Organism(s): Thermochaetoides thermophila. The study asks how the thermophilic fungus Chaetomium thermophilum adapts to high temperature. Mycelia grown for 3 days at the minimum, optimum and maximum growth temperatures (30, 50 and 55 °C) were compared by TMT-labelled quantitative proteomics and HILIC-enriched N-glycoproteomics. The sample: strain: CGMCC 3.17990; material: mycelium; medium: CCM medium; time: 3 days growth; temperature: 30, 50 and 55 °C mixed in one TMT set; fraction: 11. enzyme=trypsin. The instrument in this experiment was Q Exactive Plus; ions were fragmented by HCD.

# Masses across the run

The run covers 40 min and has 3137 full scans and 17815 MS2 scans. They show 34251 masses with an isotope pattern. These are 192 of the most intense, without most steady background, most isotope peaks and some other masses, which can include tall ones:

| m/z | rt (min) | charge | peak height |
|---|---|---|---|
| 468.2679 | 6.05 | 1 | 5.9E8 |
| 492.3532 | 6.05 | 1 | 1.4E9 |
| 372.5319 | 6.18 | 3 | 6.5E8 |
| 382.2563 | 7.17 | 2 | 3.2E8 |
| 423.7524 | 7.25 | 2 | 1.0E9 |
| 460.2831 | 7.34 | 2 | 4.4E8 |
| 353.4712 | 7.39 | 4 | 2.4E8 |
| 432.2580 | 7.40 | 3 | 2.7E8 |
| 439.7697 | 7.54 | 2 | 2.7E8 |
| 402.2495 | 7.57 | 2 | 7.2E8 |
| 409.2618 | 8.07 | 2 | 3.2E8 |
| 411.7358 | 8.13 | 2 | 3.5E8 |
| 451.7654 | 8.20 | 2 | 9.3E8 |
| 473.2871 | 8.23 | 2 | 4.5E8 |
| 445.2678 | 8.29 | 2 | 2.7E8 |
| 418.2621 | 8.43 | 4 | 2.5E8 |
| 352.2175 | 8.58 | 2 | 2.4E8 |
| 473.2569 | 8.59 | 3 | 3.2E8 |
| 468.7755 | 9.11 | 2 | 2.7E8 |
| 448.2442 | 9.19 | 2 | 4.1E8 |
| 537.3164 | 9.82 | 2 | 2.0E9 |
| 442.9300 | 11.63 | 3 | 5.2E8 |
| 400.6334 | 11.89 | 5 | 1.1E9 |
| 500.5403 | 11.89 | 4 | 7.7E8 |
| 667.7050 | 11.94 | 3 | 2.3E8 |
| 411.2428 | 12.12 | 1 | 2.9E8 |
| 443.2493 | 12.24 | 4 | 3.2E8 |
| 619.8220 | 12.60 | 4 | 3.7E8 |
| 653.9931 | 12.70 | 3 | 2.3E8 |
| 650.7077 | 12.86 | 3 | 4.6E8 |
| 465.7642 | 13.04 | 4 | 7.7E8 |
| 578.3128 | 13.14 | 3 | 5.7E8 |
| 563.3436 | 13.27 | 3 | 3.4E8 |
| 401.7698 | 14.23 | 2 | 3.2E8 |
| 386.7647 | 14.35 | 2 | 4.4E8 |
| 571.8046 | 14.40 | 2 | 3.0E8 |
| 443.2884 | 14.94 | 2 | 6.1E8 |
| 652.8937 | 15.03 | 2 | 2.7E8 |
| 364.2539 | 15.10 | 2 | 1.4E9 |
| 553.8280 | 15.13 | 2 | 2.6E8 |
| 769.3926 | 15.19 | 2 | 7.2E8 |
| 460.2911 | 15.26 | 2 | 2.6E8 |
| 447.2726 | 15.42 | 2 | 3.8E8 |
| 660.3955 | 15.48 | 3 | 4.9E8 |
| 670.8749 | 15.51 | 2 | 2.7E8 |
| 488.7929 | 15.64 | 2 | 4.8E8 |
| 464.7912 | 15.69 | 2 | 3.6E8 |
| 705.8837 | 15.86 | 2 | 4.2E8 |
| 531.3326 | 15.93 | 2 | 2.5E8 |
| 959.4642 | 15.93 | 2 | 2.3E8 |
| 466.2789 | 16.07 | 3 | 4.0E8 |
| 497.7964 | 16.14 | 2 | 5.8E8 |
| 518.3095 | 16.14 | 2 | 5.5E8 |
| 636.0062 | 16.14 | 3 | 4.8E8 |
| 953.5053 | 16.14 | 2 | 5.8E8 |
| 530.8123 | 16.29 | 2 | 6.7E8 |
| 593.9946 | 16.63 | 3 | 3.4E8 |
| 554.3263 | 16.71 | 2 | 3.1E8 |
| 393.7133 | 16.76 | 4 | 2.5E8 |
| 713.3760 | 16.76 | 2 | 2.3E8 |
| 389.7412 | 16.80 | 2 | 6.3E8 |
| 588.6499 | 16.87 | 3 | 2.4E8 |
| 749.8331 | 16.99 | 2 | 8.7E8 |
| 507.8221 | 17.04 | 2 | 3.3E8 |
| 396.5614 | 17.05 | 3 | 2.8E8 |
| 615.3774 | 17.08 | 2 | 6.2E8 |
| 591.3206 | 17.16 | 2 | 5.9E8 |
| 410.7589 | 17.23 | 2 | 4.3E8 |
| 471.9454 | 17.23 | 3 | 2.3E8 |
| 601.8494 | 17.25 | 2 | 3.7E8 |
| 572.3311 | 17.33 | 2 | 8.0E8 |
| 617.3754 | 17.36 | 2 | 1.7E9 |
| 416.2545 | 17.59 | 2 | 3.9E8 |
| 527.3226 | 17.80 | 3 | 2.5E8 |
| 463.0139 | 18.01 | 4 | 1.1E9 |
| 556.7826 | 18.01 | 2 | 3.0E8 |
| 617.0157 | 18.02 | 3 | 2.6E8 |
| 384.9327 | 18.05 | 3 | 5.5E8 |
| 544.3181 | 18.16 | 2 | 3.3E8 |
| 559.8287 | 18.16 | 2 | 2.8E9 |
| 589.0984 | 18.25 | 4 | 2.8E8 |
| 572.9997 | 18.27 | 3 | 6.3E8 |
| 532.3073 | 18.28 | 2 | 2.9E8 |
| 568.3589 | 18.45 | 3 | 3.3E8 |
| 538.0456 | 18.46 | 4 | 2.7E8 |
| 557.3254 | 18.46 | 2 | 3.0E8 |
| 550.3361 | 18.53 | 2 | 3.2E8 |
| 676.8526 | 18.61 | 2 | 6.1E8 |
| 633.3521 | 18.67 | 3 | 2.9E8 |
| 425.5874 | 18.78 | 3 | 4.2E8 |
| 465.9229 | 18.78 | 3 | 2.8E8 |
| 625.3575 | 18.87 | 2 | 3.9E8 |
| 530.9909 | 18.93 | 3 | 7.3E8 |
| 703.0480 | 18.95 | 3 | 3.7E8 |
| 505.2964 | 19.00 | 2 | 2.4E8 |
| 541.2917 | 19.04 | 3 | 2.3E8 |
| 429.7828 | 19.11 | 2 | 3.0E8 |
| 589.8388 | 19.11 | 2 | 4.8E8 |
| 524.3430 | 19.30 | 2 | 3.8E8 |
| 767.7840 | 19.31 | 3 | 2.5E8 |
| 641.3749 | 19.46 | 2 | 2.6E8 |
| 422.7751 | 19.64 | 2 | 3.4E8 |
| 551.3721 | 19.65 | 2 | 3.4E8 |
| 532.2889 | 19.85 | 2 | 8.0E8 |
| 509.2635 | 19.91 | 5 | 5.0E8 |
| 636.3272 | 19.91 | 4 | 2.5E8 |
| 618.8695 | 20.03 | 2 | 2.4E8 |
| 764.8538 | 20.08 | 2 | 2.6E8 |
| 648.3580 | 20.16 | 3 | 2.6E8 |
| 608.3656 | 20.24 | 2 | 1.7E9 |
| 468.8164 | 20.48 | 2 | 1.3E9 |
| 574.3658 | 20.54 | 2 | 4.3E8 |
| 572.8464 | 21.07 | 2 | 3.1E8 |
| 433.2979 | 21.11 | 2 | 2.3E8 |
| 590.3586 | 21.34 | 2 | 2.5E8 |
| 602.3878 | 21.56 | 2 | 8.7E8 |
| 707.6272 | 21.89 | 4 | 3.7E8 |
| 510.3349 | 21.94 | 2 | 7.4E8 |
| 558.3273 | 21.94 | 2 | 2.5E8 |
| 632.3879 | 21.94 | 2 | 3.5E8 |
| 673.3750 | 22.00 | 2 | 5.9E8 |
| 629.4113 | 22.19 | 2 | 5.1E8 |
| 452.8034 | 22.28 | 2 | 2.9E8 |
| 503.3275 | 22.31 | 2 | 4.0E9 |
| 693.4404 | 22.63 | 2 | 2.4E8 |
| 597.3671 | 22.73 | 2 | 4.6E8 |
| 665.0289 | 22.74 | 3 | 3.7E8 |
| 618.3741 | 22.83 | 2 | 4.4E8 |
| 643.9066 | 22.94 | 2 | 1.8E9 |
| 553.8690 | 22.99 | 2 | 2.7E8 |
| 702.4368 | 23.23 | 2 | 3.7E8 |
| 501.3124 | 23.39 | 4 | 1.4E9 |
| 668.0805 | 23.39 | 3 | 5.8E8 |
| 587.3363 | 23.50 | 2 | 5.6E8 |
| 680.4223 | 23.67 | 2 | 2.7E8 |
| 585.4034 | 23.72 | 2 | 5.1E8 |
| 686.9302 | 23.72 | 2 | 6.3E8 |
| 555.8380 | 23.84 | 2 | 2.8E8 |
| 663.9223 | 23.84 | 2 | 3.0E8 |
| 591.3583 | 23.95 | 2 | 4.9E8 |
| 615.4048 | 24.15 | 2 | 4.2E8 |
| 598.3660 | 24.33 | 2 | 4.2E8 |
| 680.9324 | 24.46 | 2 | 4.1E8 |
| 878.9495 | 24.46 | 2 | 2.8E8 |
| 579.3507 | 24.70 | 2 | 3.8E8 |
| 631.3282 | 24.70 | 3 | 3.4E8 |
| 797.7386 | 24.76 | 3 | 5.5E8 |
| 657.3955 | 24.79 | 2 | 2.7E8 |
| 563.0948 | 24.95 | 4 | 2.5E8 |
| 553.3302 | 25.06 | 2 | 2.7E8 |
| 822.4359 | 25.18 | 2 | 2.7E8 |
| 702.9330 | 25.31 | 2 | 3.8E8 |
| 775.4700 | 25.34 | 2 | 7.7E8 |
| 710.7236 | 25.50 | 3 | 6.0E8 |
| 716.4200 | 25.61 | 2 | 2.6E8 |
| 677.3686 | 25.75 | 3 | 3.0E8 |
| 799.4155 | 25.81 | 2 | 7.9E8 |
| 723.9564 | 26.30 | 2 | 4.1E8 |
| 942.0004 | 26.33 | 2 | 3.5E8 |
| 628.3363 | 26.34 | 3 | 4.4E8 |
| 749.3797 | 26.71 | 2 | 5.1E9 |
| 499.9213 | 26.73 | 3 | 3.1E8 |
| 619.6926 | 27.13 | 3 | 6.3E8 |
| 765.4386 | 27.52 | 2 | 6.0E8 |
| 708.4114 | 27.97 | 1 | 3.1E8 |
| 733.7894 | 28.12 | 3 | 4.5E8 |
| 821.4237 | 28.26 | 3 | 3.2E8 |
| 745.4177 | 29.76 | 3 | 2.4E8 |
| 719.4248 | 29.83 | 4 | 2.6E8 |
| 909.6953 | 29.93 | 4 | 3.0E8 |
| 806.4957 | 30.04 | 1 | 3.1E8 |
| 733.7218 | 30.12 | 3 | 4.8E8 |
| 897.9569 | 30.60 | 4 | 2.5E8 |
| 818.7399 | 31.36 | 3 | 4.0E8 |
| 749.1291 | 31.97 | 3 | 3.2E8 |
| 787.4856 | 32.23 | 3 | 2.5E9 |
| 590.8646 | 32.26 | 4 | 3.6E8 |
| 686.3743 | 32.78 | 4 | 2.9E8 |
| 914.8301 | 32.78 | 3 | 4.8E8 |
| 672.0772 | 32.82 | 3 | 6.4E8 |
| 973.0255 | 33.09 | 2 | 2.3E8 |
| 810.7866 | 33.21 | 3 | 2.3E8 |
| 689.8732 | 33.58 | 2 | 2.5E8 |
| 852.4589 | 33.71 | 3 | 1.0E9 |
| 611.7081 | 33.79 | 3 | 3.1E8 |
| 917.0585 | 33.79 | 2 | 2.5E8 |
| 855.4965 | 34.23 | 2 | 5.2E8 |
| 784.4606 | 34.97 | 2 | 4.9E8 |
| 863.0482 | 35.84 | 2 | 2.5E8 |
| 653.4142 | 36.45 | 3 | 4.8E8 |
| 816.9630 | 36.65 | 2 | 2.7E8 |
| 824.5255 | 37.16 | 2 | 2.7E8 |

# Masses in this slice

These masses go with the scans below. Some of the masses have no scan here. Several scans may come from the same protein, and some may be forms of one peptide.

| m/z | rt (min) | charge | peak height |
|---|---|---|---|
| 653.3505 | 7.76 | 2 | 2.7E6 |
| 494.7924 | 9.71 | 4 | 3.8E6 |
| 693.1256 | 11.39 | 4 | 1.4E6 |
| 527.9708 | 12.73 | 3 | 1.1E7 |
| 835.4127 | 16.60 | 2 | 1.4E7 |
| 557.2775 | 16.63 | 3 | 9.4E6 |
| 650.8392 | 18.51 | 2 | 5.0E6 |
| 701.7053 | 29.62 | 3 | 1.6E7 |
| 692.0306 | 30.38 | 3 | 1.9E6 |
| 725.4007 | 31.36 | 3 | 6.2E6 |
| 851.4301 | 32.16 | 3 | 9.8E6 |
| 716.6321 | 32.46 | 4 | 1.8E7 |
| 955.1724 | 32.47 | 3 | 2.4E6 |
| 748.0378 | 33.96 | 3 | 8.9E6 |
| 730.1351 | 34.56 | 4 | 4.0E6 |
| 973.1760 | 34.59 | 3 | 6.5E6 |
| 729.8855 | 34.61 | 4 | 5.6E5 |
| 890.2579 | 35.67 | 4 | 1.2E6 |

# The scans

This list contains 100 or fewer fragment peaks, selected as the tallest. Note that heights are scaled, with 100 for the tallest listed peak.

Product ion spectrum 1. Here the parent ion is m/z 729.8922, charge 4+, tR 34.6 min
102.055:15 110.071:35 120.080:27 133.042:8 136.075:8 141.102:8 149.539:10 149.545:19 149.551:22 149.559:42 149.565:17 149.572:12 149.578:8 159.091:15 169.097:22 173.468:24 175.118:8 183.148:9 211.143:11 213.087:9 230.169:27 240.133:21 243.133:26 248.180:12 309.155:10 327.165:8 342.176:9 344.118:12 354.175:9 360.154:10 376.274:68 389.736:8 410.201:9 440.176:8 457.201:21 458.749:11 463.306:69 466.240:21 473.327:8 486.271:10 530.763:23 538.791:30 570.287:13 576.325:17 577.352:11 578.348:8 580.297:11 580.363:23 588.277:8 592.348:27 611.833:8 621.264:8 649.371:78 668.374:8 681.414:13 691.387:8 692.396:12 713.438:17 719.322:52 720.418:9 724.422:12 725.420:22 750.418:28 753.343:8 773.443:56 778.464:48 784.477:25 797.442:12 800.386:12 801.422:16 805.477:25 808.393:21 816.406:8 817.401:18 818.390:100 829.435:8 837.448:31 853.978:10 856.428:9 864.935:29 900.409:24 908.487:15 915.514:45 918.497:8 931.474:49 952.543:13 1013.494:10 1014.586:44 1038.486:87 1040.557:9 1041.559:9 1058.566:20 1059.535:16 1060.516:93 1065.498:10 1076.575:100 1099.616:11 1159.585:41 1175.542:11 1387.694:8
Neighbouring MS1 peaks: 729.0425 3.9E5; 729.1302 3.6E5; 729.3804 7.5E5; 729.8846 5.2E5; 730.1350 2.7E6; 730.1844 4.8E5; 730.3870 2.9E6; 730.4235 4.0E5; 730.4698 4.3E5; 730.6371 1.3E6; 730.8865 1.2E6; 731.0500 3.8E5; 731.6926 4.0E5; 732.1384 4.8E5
Peptide candidates: {"[TMT6plex]-VC[Carbamidomethyl]NDVLEVLDNNLIPAASTGESK[TMT6plex]": 0.90}
What each peak is: E immonium 102.055, C(cam) immonium 133.042, tag ion 230.169, internal PAA 240.133, internal PAAS 327.165, internal NNL 342.176, internal DNN 344.118, y1 376.274, internal LDNN 457.201, y2 463.306, y9^2+ 538.791, y3 592.348, y4 649.371, y5 750.418, b5-NH3 800.386, b5 817.401, y6 837.448, y7 908.487, y18-H2O^2+ 1041.559, y9-H2O 1058.566, b7 1059.535, y9 1076.575

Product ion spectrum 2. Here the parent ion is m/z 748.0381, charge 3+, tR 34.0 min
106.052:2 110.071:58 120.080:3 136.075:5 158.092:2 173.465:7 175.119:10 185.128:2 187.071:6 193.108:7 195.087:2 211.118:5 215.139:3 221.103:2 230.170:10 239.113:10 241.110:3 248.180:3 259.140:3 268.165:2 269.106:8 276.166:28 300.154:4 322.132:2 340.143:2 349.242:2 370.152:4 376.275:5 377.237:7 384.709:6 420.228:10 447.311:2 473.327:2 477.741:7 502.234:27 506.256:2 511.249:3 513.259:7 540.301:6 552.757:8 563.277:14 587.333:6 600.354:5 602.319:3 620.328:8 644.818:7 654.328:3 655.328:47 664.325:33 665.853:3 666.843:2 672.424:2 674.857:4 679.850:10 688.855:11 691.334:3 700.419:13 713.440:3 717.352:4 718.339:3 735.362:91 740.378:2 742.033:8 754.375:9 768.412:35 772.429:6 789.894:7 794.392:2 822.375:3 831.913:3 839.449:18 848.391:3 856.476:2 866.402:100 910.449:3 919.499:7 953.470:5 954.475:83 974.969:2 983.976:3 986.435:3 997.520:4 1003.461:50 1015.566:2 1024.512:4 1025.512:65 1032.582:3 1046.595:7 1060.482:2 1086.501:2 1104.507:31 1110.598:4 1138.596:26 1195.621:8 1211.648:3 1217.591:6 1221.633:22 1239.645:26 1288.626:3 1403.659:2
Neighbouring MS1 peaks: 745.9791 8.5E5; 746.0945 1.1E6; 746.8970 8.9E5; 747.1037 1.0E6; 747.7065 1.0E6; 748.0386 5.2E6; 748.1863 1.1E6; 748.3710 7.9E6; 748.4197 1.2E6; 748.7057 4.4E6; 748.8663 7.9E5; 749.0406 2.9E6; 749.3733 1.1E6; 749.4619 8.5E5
Peptide candidates: {"[TMT6plex]-FYDLADALTHMATGTETR": 0.99}
What each peak is: H immonium 110.071, F immonium 120.080, Y immonium 136.075, y1-NH3 158.092, y1 175.119, internal LA 185.128, internal AD 187.071, internal TH-CO 211.118, internal LT 215.139, internal TH-H2O 221.103, tag ion 230.170, internal TH 239.113, internal HM-CO 241.110, y2-NH3 259.140, internal HM 269.106, y2 276.166, internal DLA 300.154, internal HMA 340.143, a1 349.242, internal THM 370.152, b1 377.237, y9^2+ 502.234, y4 506.256, b2 540.301, y10^2+ 552.757, y5 563.277, y12^2+ 644.818, b3 655.328, y6 664.325, b10-H2O^2+ 679.850, b10^2+ 688.855, y7-H2O 717.352, y7-NH3 718.339, y7 735.362, precursor-H2O^3+ 742.033, b11^2+ 754.375, b4 768.412, b12^2+ 789.894, y15^2+ 794.392, b5 839.449, y8-H2O 848.391, y8 866.402, b15-H2O^2+ 910.449, b6 954.475, b16-H2O^2+ 974.969, b16^2+ 983.976, y9-NH3 986.435, a7 997.520, y9 1003.461, b7 1025.512, y10-H2O 1086.501, y10 1104.507, a8 1110.598, b8 1138.596, a9 1211.648, y11 1217.591, b9-H2O 1221.633, b9 1239.645, y12 1288.626, y13 1403.659
Probably mixed in: [TMT6plex]-GAAGTIPGLNELFGITTPQR/3 at m/z 748.08, with b5 587.333, b6 700.419, y7 772.429, y8 919.499, y9 1032.582

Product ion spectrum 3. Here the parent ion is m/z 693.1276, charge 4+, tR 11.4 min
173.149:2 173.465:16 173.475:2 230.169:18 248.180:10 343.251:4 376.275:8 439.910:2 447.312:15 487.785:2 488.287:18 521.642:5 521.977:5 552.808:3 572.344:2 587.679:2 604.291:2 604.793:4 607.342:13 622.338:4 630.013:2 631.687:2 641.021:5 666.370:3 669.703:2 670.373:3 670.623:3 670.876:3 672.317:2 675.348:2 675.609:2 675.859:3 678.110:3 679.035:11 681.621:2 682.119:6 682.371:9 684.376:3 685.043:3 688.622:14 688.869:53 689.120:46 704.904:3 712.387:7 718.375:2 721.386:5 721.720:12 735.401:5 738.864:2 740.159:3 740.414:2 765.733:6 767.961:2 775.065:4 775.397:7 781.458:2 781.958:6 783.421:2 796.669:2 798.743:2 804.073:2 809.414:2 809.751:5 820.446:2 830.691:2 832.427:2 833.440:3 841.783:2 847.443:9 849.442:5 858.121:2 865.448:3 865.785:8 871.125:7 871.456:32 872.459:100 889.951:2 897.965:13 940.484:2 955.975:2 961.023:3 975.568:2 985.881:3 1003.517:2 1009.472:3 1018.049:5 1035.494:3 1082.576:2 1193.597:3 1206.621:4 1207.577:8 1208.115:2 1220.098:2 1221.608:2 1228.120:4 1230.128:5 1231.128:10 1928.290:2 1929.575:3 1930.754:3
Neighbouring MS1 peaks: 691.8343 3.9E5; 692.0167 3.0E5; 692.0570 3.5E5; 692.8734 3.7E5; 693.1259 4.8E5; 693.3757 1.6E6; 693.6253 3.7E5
Peptide candidates: {"[TMT6plex]-IK[TMT6plex]C[Carbamidomethyl]DETK[TMT6plex]PTC[Carbamidomethyl]NQC[Carbamidomethyl]AK[TMT6plex]": 0.99}
What each peak is: tag ion 230.169, b1 343.251, y1 376.275, y2 447.312, b4^2+ 488.287, b7^3+ 521.642, b7^3+ 13C 521.977, b5^2+ 552.808, b9^3+ 587.679, y8^2+ 604.291, y3 607.342, b10^3+ 641.021, b11^3+ 679.035, precursor-H2O^4+ 688.622, precursor-NH3^4+ 688.869, precursor-NH3^4+ 13C 689.120, y4-NH3 718.375, b12^3+ 721.720, y4 735.401, b13^3+ 775.065, b13^3+ 13C 775.397, b7^2+ 781.958, b14^3+ 798.743, y14^3+ 809.751, y10^2+ 833.440, y5 849.442, y11^2+ 897.965, b10^2+ 961.023, b4 975.568, y6 1009.472, b11^2+ 1018.049, y13^2+ 1035.494, y8 1207.577

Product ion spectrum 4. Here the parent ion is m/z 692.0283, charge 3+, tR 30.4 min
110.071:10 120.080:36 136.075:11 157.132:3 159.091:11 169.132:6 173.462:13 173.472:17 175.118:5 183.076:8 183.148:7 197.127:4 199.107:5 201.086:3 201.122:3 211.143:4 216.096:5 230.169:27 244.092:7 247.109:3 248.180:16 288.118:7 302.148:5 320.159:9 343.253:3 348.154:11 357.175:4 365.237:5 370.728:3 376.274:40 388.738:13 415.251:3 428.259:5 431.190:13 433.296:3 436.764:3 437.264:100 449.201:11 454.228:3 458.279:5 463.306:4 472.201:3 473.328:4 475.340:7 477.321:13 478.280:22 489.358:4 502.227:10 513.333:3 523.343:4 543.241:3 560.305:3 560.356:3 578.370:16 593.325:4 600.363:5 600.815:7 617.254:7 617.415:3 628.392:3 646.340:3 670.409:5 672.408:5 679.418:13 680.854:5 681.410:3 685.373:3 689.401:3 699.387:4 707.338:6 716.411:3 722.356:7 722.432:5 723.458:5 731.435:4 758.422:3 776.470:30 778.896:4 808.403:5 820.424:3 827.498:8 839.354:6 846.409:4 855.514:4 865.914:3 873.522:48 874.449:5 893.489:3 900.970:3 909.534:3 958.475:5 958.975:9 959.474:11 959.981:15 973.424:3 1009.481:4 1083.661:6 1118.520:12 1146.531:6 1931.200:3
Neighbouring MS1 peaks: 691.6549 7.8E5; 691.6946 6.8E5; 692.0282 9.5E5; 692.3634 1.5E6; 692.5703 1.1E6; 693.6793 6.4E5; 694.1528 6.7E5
Peptide candidates: {"[Acetyl]-SAFTADLQDPLPPTTTK[TMT6plex]": 0.90}
What each peak is: F immonium 120.080, b2-H2O 183.076, internal PL-CO 183.148, internal PT 199.107, b2 201.086, internal PL 211.143, internal QD-CO 216.096, tag ion 230.169, internal QD 244.092, internal TAD 288.118, a3 320.159, b3 348.154, internal DLQ 357.175, y1 376.274, y5^2+ 388.738, y6-H2O^2+ 428.259, b4-H2O 431.190, y6^2+ 437.264, b4 449.201, internal LQDP 454.228, internal DLQD 472.201, y2 477.321, b5-H2O 502.227, y3-H2O 560.356, y3 578.370, b6-H2O 617.254, y4 679.418, y5 776.470, y6-H2O 855.514, y6 873.522, b9-H2O 973.424, y8 1083.661

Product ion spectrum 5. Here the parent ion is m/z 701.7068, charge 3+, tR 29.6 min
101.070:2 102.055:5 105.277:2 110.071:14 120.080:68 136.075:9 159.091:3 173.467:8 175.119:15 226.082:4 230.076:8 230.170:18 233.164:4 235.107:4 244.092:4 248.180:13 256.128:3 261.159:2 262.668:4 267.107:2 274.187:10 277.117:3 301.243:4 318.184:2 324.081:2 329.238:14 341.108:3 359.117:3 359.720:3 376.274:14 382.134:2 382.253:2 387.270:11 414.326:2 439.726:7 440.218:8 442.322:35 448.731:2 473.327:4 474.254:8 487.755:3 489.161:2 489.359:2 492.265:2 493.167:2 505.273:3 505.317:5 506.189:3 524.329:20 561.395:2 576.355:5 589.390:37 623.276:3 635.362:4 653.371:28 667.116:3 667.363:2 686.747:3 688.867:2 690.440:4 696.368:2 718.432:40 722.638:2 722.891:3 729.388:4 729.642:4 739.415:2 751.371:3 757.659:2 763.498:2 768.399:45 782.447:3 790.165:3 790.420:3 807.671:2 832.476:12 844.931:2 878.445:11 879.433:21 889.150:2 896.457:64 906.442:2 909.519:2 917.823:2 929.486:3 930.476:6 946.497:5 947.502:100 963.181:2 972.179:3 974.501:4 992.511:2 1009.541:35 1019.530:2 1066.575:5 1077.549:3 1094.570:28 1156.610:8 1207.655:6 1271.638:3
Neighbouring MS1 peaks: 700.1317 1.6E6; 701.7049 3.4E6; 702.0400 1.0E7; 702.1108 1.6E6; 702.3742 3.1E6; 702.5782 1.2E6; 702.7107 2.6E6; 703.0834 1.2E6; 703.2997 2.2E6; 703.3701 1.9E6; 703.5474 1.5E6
Peptide candidates: {"[TMT6plex]-VIFENDFLQDEHIVR": 0.99}
What each peak is: Q immonium 101.070, E immonium 102.055, H immonium 110.071, F immonium 120.080, y1 175.119, internal EN-H2O 226.082, internal ND 230.076, tag ion 230.170, internal IF-CO 233.164, internal EN 244.092, internal IF 261.159, y4^2+ 262.668, internal EH 267.107, y2 274.187, internal FE 277.117, a1 301.243, y5-H2O^2+ 318.184, b1 329.238, internal END-H2O 341.108, internal END 359.117, internal DEH 382.134, y3 387.270, a2 414.326, y7-H2O^2+ 439.726, y7-NH3^2+ 440.218, b2 442.322, y7^2+ 448.731, y8^2+ 505.273, internal FEND 506.189, y4 524.329, a3 561.395, b3 589.390, y5-H2O 635.362, y5 653.371, a4 690.440, b4 718.432, y6-NH3 751.371, y6 768.399, b5 832.476, y7-H2O 878.445, y7-NH3 879.433, y7 896.457, b6-H2O 929.486, b6-NH3 930.476, b6 947.502, y8-NH3 992.511, y8 1009.541, a7 1066.575, b7-NH3 1077.549, b7 1094.570, y9 1156.610, b8 1207.655, y10 1271.638

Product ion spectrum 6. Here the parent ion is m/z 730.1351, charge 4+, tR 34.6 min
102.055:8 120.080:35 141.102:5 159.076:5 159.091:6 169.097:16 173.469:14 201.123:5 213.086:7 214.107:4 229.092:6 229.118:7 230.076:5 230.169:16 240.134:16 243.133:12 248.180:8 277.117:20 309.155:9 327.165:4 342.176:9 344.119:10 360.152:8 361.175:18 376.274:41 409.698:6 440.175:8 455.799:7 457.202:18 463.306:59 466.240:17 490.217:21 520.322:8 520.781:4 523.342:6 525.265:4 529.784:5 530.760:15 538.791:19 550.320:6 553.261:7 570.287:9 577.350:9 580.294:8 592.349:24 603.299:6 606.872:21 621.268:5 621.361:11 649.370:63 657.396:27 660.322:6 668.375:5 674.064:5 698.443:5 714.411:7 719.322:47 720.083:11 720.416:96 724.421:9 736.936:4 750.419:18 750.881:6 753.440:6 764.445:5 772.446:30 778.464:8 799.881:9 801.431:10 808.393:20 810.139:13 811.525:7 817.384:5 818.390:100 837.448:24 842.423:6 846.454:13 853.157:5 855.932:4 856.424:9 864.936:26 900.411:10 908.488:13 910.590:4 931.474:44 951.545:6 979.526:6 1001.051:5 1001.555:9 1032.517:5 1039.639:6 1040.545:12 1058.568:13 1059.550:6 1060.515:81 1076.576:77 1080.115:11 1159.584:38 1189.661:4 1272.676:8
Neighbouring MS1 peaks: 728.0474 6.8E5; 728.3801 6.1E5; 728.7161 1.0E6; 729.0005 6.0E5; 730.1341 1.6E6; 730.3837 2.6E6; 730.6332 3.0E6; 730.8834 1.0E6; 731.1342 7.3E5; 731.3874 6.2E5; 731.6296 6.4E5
Relative to scan 1, this peptide measures about 0.97 Da heavier. The peaks in common include scan 1's y2, y3, y4, y5, y6, y7, y9 and y9^2+. Moved by the same mass: that scan's b5 to 818.390, b7 to 1060.515.
Peptide candidates: {"[TMT6plex]-VC[Carbamidomethyl]N[Deamidated]DVLEVLDNNLIPAASTGESK[TMT6plex]": 0.95}
What each peak is: E immonium 102.055, internal PA-CO 141.102, internal AS 159.076, internal PA 169.097, internal EV-CO 201.123, internal NN 229.092, internal EV 229.118, internal DN 230.076, tag ion 230.169, internal PAA 240.134, internal LE 243.133, internal PAAS 327.165, internal NNL 342.176, internal DNN 344.119, y1 376.274, internal LDNN 457.202, y2 463.306, y9-H2O^2+ 529.784, y9^2+ 538.791, y3 592.349, y4 649.370, b4 719.322, y5 750.419, b5 818.390, y6 837.448, y7 908.488, b6 931.474, y8 979.526, a7 1032.517, y9-H2O 1058.568, y9-NH3 1059.550, b7 1060.515, y9 1076.576, b8 1159.584, y10 1189.661, b9 1272.676

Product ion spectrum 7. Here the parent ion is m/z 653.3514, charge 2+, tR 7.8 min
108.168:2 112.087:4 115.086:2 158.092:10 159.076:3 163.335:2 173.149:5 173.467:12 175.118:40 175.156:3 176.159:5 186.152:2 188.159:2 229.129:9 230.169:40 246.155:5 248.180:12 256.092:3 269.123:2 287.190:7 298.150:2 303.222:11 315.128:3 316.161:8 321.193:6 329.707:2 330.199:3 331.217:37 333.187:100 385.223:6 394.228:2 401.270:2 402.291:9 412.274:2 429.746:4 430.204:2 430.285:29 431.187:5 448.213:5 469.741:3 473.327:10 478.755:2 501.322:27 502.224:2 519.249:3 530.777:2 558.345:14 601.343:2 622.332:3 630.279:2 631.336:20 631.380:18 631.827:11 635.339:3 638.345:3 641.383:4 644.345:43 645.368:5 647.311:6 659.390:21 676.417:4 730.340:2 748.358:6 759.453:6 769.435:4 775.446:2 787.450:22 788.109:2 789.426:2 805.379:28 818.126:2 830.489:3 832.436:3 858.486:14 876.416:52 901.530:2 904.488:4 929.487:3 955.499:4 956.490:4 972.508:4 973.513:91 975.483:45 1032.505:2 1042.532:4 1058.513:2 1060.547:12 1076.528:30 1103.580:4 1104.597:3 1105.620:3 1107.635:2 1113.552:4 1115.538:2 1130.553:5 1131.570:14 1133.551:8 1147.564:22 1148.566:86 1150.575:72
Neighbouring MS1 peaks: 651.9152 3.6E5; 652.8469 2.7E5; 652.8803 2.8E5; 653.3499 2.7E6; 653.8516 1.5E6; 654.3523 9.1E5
Peptide candidates: {"[TMT6plex]-TVAGTQADSAR": 0.99}
What each peak is: R-NH3 immonium 112.087, y1-NH3 158.092, internal GT 159.076, y1 175.118, y2-NH3 229.129, tag ion 230.169, y2 246.155, a1 303.222, internal QAD 315.128, y3-NH3 316.161, b1 331.217, y3 333.187, a2 402.291, b2-H2O 412.274, y4-H2O 430.204, b2 430.285, y4-NH3 431.187, y4 448.213, a3 473.327, b3 501.322, y5-NH3 502.224, y5 519.249, b4 558.345, y6-NH3 630.279, b5-H2O 641.383, precursor-H2O^2+ 644.345, y6 647.311, b5 659.390, y7-H2O 730.340, y7 748.358, a6 759.453, b6-H2O 769.435, b6 787.450, y8 805.379, a7 830.489, b7 858.486, y9 876.416, b8-H2O 955.499, b8-NH3 956.490, b8 973.513, y10 975.483, b9-H2O 1042.532, b9 1060.547

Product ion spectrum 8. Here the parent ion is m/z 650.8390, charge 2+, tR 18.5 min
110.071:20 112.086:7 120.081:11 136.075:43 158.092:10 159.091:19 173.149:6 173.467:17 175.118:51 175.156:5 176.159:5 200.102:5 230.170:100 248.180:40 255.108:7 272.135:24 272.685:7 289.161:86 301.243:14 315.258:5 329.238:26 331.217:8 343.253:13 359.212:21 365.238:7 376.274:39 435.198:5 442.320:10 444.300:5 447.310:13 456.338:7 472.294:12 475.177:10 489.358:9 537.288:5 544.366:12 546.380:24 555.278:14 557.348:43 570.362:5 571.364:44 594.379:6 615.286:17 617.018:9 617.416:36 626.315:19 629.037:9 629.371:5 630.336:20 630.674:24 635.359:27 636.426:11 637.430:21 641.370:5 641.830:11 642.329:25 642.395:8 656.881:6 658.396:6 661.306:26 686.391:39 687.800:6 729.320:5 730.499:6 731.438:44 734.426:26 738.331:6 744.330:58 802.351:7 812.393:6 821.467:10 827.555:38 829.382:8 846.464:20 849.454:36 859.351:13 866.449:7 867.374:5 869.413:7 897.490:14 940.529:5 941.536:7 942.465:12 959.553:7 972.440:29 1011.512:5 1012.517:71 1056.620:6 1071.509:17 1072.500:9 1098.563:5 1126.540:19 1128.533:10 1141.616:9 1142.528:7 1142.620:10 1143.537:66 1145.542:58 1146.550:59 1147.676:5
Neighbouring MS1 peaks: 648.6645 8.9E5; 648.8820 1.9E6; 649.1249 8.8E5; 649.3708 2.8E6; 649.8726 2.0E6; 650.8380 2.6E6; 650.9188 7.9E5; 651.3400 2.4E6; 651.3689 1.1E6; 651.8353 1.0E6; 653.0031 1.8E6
Peptide candidates: {"[TMT6plex]-VIDEYYNR": 0.99}
What each peak is: R-NH3 immonium 112.086, Y immonium 136.075, y1-NH3 158.092, y1 175.118, tag ion 230.170, y2-NH3 272.135, y2 289.161, a1 301.243, b1 329.238, y3-NH3 435.198, b2 442.320, b3 557.348, y4 615.286, precursor-H2O^2+ 641.830, precursor-NH3^2+ 642.329, a4 658.396, b4 686.391, y5 744.330, b5 849.454, y6 859.351, y7 972.440, b6 1012.517

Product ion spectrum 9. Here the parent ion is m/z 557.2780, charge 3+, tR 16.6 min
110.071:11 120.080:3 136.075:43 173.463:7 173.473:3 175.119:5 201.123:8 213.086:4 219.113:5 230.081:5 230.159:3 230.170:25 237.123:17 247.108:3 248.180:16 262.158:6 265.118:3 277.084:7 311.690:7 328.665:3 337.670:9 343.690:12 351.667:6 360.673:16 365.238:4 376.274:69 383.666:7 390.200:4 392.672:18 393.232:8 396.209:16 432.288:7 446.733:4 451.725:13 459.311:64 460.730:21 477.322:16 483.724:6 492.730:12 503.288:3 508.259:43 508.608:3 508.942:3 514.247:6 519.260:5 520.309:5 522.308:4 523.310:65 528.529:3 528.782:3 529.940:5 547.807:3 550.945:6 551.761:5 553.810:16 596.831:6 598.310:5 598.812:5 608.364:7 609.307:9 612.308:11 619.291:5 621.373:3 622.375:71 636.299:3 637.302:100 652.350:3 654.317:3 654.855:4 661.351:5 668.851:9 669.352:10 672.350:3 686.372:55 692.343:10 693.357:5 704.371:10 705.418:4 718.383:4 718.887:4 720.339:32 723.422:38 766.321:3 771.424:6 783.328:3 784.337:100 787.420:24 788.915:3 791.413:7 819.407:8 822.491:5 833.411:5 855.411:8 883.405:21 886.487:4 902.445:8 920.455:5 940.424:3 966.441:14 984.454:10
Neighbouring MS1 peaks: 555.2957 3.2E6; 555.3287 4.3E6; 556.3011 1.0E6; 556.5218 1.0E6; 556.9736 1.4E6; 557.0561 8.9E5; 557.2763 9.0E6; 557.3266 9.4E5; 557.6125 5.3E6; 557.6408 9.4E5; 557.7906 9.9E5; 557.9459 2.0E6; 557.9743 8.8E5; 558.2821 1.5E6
Peptide candidates: {"[TMT6plex]-YDEM[Oxidation]VTYM[Oxidation]K[TMT6plex]": 0.99}
What each peak is: Y immonium 136.075, internal VT 201.123, y2-CH4SO^2+ 230.159, tag ion 230.170, internal TY-CO 237.123, internal M[Oxidation]V 247.108, y2^2+ 262.158, internal TY 265.118, internal EM[Oxidation] 277.084, y3-CH4SO^2+ 311.690, y3^2+ 343.690, a1 365.238, y1 376.274, b1 393.232, y2-CH4SO 459.311, b2 508.259, y2 523.310, a3 609.307, b3-H2O 619.291, y3-CH4SO 622.375, b3 637.302, y3-NH3 669.352, y3 686.372, b4-CH4SO 720.339, y4-CH4SO 723.422, b4-H2O 766.321, b4 784.337, y4 787.420, b5-CH4SO 819.407, y5-CH4SO 822.491, a5 855.411, b5 883.405, y5 886.487, b6-CH4SO 920.455, b6-H2O 966.441, b6 984.454

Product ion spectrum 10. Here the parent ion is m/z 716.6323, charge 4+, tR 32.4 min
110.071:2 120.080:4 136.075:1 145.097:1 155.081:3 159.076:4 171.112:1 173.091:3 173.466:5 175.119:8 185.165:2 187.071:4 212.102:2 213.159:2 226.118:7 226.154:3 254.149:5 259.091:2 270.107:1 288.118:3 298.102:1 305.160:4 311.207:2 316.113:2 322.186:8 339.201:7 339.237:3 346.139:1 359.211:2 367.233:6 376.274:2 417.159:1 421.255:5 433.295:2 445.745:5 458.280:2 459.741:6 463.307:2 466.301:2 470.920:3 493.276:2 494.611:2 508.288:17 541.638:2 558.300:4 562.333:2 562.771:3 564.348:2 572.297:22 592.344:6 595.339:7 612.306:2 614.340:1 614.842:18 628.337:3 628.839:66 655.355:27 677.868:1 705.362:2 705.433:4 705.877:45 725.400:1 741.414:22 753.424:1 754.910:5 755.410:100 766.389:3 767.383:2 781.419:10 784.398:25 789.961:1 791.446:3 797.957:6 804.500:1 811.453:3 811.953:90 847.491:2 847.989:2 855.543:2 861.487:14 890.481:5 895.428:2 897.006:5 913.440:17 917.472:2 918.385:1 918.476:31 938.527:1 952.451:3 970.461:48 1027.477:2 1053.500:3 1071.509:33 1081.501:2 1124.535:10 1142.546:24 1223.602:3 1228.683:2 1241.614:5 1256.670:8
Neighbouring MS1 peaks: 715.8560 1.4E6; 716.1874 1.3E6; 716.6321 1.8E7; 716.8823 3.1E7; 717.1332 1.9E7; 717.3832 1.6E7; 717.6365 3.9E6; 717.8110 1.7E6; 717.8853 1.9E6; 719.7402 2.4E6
Peptide candidates: {"[TMT6plex]-EVHWHPQIPGVLVATGEEFSVFR": 0.99}
What each peak is: H immonium 110.071, F immonium 120.080, internal AT-CO 145.097, internal PG 155.081, internal TG 159.076, internal VA 171.112, internal AT 173.091, y1 175.119, internal VL-CO 185.165, internal GE 187.071, internal VL 213.159, internal PQ 226.118, internal PGV 254.149, internal EE 259.091, internal TGE-H2O 270.107, internal TGE 288.118, internal GEE-H2O 298.102, y2-NH3 305.160, internal GEE 316.113, y2 322.186, internal PQI 339.201, b1 359.211, internal IPGV 367.233, internal TGEE 417.159, y3 421.255, b2 458.280, b5^2+ 459.741, internal PGVLV 466.301, b10^3+ 470.920, internal PQIPG 493.276, y4 508.288, b12^3+ 541.638, y10-H2O^2+ 562.771, b7^2+ 572.297, internal PQIPGV 592.344, b3 595.339, y11-H2O^2+ 612.306, b8^2+ 628.839, y5 655.355, b10^2+ 705.877, a4 753.424, b11^2+ 755.410, y6-H2O 766.389, b4 781.419, y6 784.398, b12^2+ 811.953, b13^2+ 861.487, a5 890.481, y7-H2O 895.428, b14^2+ 897.006, y7 913.440, b5 918.476, b15-H2O^2+ 938.527, y8-H2O 952.451, y8 970.461, y9-H2O 1053.500, y9 1071.509, y10-H2O 1124.535, y10 1142.546, y11-H2O 1223.602, a8 1228.683, y11 1241.614, b8 1256.670

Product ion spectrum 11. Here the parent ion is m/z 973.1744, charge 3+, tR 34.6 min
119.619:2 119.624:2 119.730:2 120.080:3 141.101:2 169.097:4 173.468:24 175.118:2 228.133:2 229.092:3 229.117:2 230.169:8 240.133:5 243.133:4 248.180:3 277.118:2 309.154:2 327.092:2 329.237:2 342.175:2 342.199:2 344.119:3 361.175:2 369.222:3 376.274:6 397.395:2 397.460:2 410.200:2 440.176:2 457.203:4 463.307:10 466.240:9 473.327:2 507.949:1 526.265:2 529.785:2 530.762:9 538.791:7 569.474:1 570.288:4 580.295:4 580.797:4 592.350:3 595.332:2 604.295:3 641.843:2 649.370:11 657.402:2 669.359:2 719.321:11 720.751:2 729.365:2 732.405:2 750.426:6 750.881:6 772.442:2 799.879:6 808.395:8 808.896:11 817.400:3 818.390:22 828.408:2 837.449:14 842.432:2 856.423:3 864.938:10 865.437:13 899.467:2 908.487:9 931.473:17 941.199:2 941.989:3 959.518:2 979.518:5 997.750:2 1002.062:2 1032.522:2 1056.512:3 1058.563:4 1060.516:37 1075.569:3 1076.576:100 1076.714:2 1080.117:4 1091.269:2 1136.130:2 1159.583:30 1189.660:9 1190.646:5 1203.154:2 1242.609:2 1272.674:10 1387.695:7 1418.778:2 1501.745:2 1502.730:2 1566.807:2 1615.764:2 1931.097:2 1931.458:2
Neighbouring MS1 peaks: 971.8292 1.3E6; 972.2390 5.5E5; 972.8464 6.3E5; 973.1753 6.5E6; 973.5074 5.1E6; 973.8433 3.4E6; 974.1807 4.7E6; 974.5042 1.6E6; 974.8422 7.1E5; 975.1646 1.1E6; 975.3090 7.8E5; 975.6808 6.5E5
Same neutral mass as scan 6, in a different charge state and at about the same time. The peaks in common include that scan's y3, y4, y6, y7, y8, y9, y9^2+ and y10.
Peptide candidates: {"[TMT6plex]-VC[Carbamidomethyl]N[Deamidated]DVLEVLDNNLIPAASTGESK[TMT6plex]": 0.99}
What each peak is: internal PA-CO 141.101, internal PA 169.097, internal NL 228.133, internal NN 229.092, internal EV 229.117, tag ion 230.169, internal PAA 240.133, internal LE 243.133, b1 329.237, internal NNL 342.175, internal VLE 342.199, internal DNN 344.119, y1 376.274, internal LDNN 457.203, y2 463.307, y9-H2O^2+ 529.785, y9^2+ 538.791, y3 592.350, y10^2+ 595.332, b3 604.295, y4 649.370, b4 719.321, y5-H2O 732.405, b5 818.390, y6 837.449, y7 908.487, b6 931.473, y8 979.518, a7 1032.522, y9-H2O 1058.563, b7 1060.516, y9 1076.576, b8 1159.583, y10 1189.660, b9 1272.674, b10 1387.695, b11 1501.745

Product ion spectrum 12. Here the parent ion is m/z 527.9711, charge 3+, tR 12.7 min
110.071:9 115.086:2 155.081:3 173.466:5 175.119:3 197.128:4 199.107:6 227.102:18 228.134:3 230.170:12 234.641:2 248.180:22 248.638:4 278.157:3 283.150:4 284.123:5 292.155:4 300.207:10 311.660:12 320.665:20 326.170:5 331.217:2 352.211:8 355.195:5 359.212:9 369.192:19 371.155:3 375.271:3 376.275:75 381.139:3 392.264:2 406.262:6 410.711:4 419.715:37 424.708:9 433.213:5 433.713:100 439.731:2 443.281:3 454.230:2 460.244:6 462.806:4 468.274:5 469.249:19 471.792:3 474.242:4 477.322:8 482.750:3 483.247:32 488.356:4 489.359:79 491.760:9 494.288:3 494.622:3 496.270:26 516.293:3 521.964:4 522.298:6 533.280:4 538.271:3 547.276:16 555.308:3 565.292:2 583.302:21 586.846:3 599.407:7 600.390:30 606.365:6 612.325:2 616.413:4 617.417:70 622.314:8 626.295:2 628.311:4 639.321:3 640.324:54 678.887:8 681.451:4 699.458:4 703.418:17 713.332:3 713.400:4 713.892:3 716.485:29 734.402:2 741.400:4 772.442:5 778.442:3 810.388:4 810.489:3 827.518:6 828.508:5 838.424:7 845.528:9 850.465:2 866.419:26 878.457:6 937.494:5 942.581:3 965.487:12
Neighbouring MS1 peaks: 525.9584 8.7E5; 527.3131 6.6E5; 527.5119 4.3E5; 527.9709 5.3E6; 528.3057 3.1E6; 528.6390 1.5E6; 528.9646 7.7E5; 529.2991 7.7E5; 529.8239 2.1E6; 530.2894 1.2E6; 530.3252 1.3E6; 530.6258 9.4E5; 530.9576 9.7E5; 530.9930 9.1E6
Peptide candidates: {"[TMT6plex]-EHSGPEVQLK[TMT6plex]": 0.99}
What each peak is: H immonium 110.071, internal GP 155.081, internal PE-CO 199.107, internal PE 227.102, internal VQ 228.134, tag ion 230.170, b2^2+ 248.638, b3-H2O^2+ 283.150, internal GPE 284.123, b3^2+ 292.155, b4-H2O^2+ 311.660, b4^2+ 320.665, internal PEV 326.170, a1 331.217, b1 359.212, b5^2+ 369.192, internal SGPE 371.155, y1 376.275, b6-H2O^2+ 424.708, b6^2+ 433.713, internal PEVQ 454.230, a2 468.274, y6^2+ 471.792, b7-H2O^2+ 474.242, b7^2+ 483.247, y2 489.359, b2 496.270, precursor-H2O^3+ 521.964, precursor-NH3^3+ 522.298, b8-H2O^2+ 538.271, b8^2+ 547.276, a3 555.308, b3-H2O 565.292, b3 583.302, y3-H2O 599.407, y3-NH3 600.390, a4 612.325, y3 617.417, b4-H2O 622.314, b4 640.324, y4-NH3 699.458, y4 716.485, y5-H2O 827.518, y5-NH3 828.508, a6 838.424, y5 845.528, b6 866.419, a7 937.494, y6 942.581, b7 965.487

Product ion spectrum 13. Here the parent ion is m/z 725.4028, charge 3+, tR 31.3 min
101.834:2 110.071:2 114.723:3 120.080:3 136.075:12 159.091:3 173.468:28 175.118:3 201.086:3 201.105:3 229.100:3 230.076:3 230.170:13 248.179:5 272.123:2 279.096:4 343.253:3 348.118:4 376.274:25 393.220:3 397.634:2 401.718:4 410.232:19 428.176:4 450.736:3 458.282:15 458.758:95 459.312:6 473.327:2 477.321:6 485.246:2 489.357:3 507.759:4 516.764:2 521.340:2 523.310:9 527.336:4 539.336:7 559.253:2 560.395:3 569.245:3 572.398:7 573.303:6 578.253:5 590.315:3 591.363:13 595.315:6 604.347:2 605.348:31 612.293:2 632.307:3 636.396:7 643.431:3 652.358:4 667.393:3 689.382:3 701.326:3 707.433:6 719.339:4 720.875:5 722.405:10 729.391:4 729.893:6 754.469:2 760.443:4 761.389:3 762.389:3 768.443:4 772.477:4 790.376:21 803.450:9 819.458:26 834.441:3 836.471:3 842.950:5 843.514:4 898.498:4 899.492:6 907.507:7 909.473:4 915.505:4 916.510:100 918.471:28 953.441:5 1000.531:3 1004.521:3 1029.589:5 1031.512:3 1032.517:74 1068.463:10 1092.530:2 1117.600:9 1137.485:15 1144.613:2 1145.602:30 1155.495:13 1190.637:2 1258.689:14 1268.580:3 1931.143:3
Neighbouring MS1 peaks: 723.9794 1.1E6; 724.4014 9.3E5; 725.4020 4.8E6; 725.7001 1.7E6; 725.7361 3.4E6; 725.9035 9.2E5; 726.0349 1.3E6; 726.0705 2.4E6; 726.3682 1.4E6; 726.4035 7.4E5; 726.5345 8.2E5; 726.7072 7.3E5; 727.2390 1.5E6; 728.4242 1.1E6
Peptide candidates: {"[TMT6plex]-IDFPTDNIIPPMNTK[TMT6plex]": 0.99}
What each peak is: F immonium 120.080, internal PM-CO 201.105, internal PM 229.100, internal DN 230.076, tag ion 230.170, b1 343.253, y1 376.274, y5-NH3^2+ 401.718, y5^2+ 410.232, internal PTDN 428.176, b2 458.282, y6^2+ 458.758, y2-H2O 459.312, y2 477.321, y3 591.363, b3 605.348, y4 722.405, b5 803.450, y5 819.458, y6-H2O 898.498, y6-NH3 899.492, y6 916.510, b6 918.471, a7 1004.521, y7 1029.589, b7 1032.517, a8 1117.600, b8 1145.602, b9 1258.689

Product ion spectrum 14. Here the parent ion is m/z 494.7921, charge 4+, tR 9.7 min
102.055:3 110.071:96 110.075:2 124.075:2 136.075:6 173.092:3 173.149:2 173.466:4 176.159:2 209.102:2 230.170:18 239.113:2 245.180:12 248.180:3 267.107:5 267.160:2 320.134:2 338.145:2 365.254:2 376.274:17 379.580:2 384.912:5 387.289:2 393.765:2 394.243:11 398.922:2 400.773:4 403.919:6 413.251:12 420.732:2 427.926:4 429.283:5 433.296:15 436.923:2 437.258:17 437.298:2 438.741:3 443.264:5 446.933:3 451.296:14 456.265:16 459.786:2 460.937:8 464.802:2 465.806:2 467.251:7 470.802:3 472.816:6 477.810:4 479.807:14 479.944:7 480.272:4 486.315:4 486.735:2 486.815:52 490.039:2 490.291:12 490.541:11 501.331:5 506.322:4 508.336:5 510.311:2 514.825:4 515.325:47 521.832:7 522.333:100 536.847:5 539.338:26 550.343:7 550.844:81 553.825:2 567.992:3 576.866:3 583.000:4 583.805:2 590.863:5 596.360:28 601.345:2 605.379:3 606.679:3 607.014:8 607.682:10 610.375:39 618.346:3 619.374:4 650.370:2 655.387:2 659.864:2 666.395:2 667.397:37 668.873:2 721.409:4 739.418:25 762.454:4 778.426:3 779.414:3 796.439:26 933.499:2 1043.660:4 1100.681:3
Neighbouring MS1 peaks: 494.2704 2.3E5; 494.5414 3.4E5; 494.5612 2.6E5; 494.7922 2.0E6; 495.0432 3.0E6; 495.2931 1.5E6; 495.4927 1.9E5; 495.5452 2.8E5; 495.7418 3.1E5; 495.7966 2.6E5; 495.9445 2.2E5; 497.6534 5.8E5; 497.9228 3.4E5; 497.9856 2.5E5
Peptide candidates: {"[TMT6plex]-K[TMT6plex]AAATAAH[Carbamidomethyl]EAYK[TMT6plex]": 0.35, "[TMT6plex]-K[TMT6plex]AAATAAHE[Carbamidomethyl]AYK[TMT6plex]": 0.25}
The site of the modification is ambiguous.
What each peak is (best match): E immonium 102.055, H immonium 110.071, Y immonium 136.075, internal AT 173.092, tag ion 230.170, b3^2+ 365.254, y1 376.274, b4^2+ 400.773, b8^3+ 413.251, b5^2+ 451.296, b9^3+ 456.265, y5^2+ 467.251, b6-H2O^2+ 477.810, b10^3+ 479.944, b6^2+ 486.815, precursor-H2O^4+ 490.291, precursor-NH3^4+ 490.541, b7^2+ 522.333, y2 539.338, y3 610.375, b8^2+ 619.374, y4-H2O 721.409, y4 739.418, y5 933.499, b7 1043.660

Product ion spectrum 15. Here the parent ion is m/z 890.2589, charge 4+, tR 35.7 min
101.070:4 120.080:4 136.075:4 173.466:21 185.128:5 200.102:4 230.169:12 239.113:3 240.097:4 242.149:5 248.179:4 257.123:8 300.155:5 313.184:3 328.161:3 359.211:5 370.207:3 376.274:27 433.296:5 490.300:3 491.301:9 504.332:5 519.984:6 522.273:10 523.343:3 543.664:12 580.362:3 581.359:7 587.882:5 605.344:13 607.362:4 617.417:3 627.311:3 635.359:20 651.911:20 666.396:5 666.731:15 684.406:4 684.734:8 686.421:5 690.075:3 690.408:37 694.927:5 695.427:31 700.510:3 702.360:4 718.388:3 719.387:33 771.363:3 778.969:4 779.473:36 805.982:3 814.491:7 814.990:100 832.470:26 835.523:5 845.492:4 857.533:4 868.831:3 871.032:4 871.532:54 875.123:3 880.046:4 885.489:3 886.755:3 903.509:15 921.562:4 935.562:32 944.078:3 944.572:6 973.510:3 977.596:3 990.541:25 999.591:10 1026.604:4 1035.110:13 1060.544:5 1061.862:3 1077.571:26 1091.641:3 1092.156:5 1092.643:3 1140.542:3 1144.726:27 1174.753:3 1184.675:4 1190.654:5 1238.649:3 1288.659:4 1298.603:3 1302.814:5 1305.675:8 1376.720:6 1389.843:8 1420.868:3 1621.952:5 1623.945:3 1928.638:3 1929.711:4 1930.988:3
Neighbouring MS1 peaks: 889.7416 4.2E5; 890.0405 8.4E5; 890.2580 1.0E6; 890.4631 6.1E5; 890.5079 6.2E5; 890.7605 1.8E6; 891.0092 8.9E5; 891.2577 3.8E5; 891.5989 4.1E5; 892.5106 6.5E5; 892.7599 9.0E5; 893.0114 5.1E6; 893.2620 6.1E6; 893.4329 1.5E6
Peptide candidates: {"[TMT6plex]-LK[TMT6plex]PYTLQSPAALQQALADLSSALNNDK[TMT6plex]": 0.99}
What each peak is: Q immonium 101.070, Y immonium 136.075, internal AL 185.128, internal QA 200.102, tag ion 230.169, internal LQ 242.149, internal QQ 257.123, internal LAD 300.155, internal ALQ 313.184, internal QQA 328.161, internal LQQ 370.207, y1 376.274, y2 491.301, b6^2+ 587.882, y3 605.344, b7^2+ 651.911, b8-H2O^2+ 686.421, b8^2+ 695.427, b2 700.510, y4-NH3 702.360, y4 719.387, b10^2+ 779.473, b11-H2O^2+ 805.982, b11^2+ 814.990, y5 832.470, b12^2+ 871.532, y6-H2O 885.489, y6 903.509, b13^2+ 935.562, y7-NH3 973.510, y7 990.541, b14^2+ 999.591, b15-NH3^2+ 1026.604, b15^2+ 1035.110, y8-NH3 1060.544, y8 1077.571, b16^2+ 1091.641, b6 1174.753, b18^2+ 1184.675, y9 1190.654, y10-NH3 1288.659, b7 1302.814, y10 1305.675, y11 1376.720, b8 1389.843

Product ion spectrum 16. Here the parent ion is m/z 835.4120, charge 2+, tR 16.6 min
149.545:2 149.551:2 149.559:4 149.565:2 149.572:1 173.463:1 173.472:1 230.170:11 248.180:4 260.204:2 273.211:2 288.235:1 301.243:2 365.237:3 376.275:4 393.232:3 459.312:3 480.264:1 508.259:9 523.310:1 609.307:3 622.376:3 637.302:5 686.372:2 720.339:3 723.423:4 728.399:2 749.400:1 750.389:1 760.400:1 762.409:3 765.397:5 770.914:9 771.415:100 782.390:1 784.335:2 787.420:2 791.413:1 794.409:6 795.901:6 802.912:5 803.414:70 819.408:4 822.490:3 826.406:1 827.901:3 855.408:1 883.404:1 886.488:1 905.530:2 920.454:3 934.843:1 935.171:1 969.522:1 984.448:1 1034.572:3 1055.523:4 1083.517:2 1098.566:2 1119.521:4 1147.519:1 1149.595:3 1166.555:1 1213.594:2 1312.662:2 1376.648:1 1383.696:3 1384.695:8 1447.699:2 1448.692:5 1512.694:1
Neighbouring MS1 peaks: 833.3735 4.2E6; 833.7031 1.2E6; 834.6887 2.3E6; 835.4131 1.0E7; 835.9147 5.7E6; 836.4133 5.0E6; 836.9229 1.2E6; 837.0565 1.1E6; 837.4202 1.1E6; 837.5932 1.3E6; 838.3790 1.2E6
The same neutral mass as scan 9, at another charge and at about the same time. The peaks in common include that scan's b4, b5, b6, y1, y2, y3, y4 and y5.
Peptide candidates: {"[TMT6plex]-YDEM[Oxidation]VTYM[Oxidation]K[TMT6plex]": 0.90}
What each peak is: tag ion 230.170, a1 365.237, y1 376.275, b1 393.232, y2-CH4SO 459.312, a2 480.264, b2 508.259, y2 523.310, a3 609.307, y3-CH4SO 622.376, b3 637.302, y3 686.372, b4-CH4SO 720.339, y4-CH4SO 723.423, b4 784.335, y4 787.420, precursor-CH4SO^2+ 803.414, b5-CH4SO 819.408, y5-CH4SO 822.490, precursor-H2O^2+ 826.406, a5 855.408, b5 883.404, y5 886.488, b6-CH4SO 920.454, y6-CH4SO 969.522, b6 984.448, b7-CH4SO 1083.517, y7-CH4SO 1098.566, a7 1119.521, b7 1147.519, y8-CH4SO 1213.594

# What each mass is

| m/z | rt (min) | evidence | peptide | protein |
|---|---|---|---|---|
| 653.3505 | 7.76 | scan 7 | [TMT6plex]-TVAGTQADSAR | Putative ribosome assembly protein (G0SFZ7) |
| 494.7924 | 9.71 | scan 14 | [TMT6plex]-K[TMT6plex]AAATAAH[Carbamidomethyl]EAYK[TMT6plex] (only a guess) | 14-3-3 domain-containing protein (G0SBN0), if the peptide is right |
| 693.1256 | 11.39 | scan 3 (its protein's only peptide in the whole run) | [TMT6plex]-IK[TMT6plex]C[Carbamidomethyl]DETK[TMT6plex]PTC[Carbamidomethyl]NQC[Carbamidomethyl]AK[TMT6plex] | Zn(2)-C6 fungal-type domain-containing protein (G0SB04) (rests on one peptide) |
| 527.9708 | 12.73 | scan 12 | [TMT6plex]-EHSGPEVQLK[TMT6plex] | deoxyribose-phosphate aldolase (G0S2T5) |
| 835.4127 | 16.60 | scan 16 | [TMT6plex]-YDEM[Oxidation]VTYM[Oxidation]K[TMT6plex] | 14-3-3 domain-containing protein (G0SBN0) |
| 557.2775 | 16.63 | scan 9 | [TMT6plex]-YDEM[Oxidation]VTYM[Oxidation]K[TMT6plex] | 14-3-3 domain-containing protein (G0SBN0) |
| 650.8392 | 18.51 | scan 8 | [TMT6plex]-VIDEYYNR | Probable kinetochore protein NUF2 (G0S7N6) |
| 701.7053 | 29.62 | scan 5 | [TMT6plex]-VIFENDFLQDEHIVR | deoxyribose-phosphate aldolase (G0S2T5) |
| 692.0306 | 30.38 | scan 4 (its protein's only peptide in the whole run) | [Acetyl]-SAFTADLQDPLPPTTTK[TMT6plex] | Pinin/SDK/MemA protein domain-containing protein (G0S5L3) (rests on one peptide) |
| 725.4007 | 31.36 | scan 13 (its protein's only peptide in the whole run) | [TMT6plex]-IDFPTDNIIPPMNTK[TMT6plex] | ribonuclease Z (G0S423) (rests on one peptide) |
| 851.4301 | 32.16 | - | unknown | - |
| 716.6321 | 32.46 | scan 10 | [TMT6plex]-EVHWHPQIPGVLVATGEEFSVFR | Putative ribosome assembly protein (G0SFZ7) |
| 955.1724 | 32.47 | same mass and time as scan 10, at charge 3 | [TMT6plex]-EVHWHPQIPGVLVATGEEFSVFR | Putative ribosome assembly protein (G0SFZ7) |
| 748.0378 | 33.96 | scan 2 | [TMT6plex]-FYDLADALTHMATGTETR | Uncharacterized protein (G0S023) |
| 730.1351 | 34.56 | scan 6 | [TMT6plex]-VC[Carbamidomethyl]N[Deamidated]DVLEVLDNNLIPAASTGESK[TMT6plex] | 14-3-3 domain-containing protein (G0SBN0) |
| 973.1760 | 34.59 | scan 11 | [TMT6plex]-VC[Carbamidomethyl]N[Deamidated]DVLEVLDNNLIPAASTGESK[TMT6plex] | 14-3-3 domain-containing protein (G0SBN0) |
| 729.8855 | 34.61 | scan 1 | [TMT6plex]-VC[Carbamidomethyl]NDVLEVLDNNLIPAASTGESK[TMT6plex] | 14-3-3 domain-containing protein (G0SBN0) |
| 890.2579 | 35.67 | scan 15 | [TMT6plex]-LK[TMT6plex]PYTLQSPAALQQALADLSSALNNDK[TMT6plex] | Probable kinetochore protein NUF2 (G0S7N6) |

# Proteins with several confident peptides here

- Scans 1, 6, 9, 11 and 16: 2 peptides of 14-3-3 domain-containing protein (CTHT_0054160, G0SBN0, Chaetomium thermophilum). These scans cover residues 21-29 and 97-119 of its 269 residues. Scan 14 may belong here too.
- Scans 5 and 12: 2 peptides of deoxyribose-phosphate aldolase (CTHT_0018420, G0S2T5, Chaetomium thermophilum). These scans cover residues 148-162 and 206-215 of its 269 residues.
- Scans 7 and 10: 2 peptides of Putative ribosome assembly protein (CTHT_0072720, G0SFZ7, Chaetomium thermophilum). These scans cover residues 132-142 and 475-497 of its 501 residues.
- Scans 8 and 15: 2 peptides of Probable kinetochore protein NUF2 (CTHT_0036970, G0S7N6, Chaetomium thermophilum). These scans cover residues 160-167 and 262-288 of its 463 residues.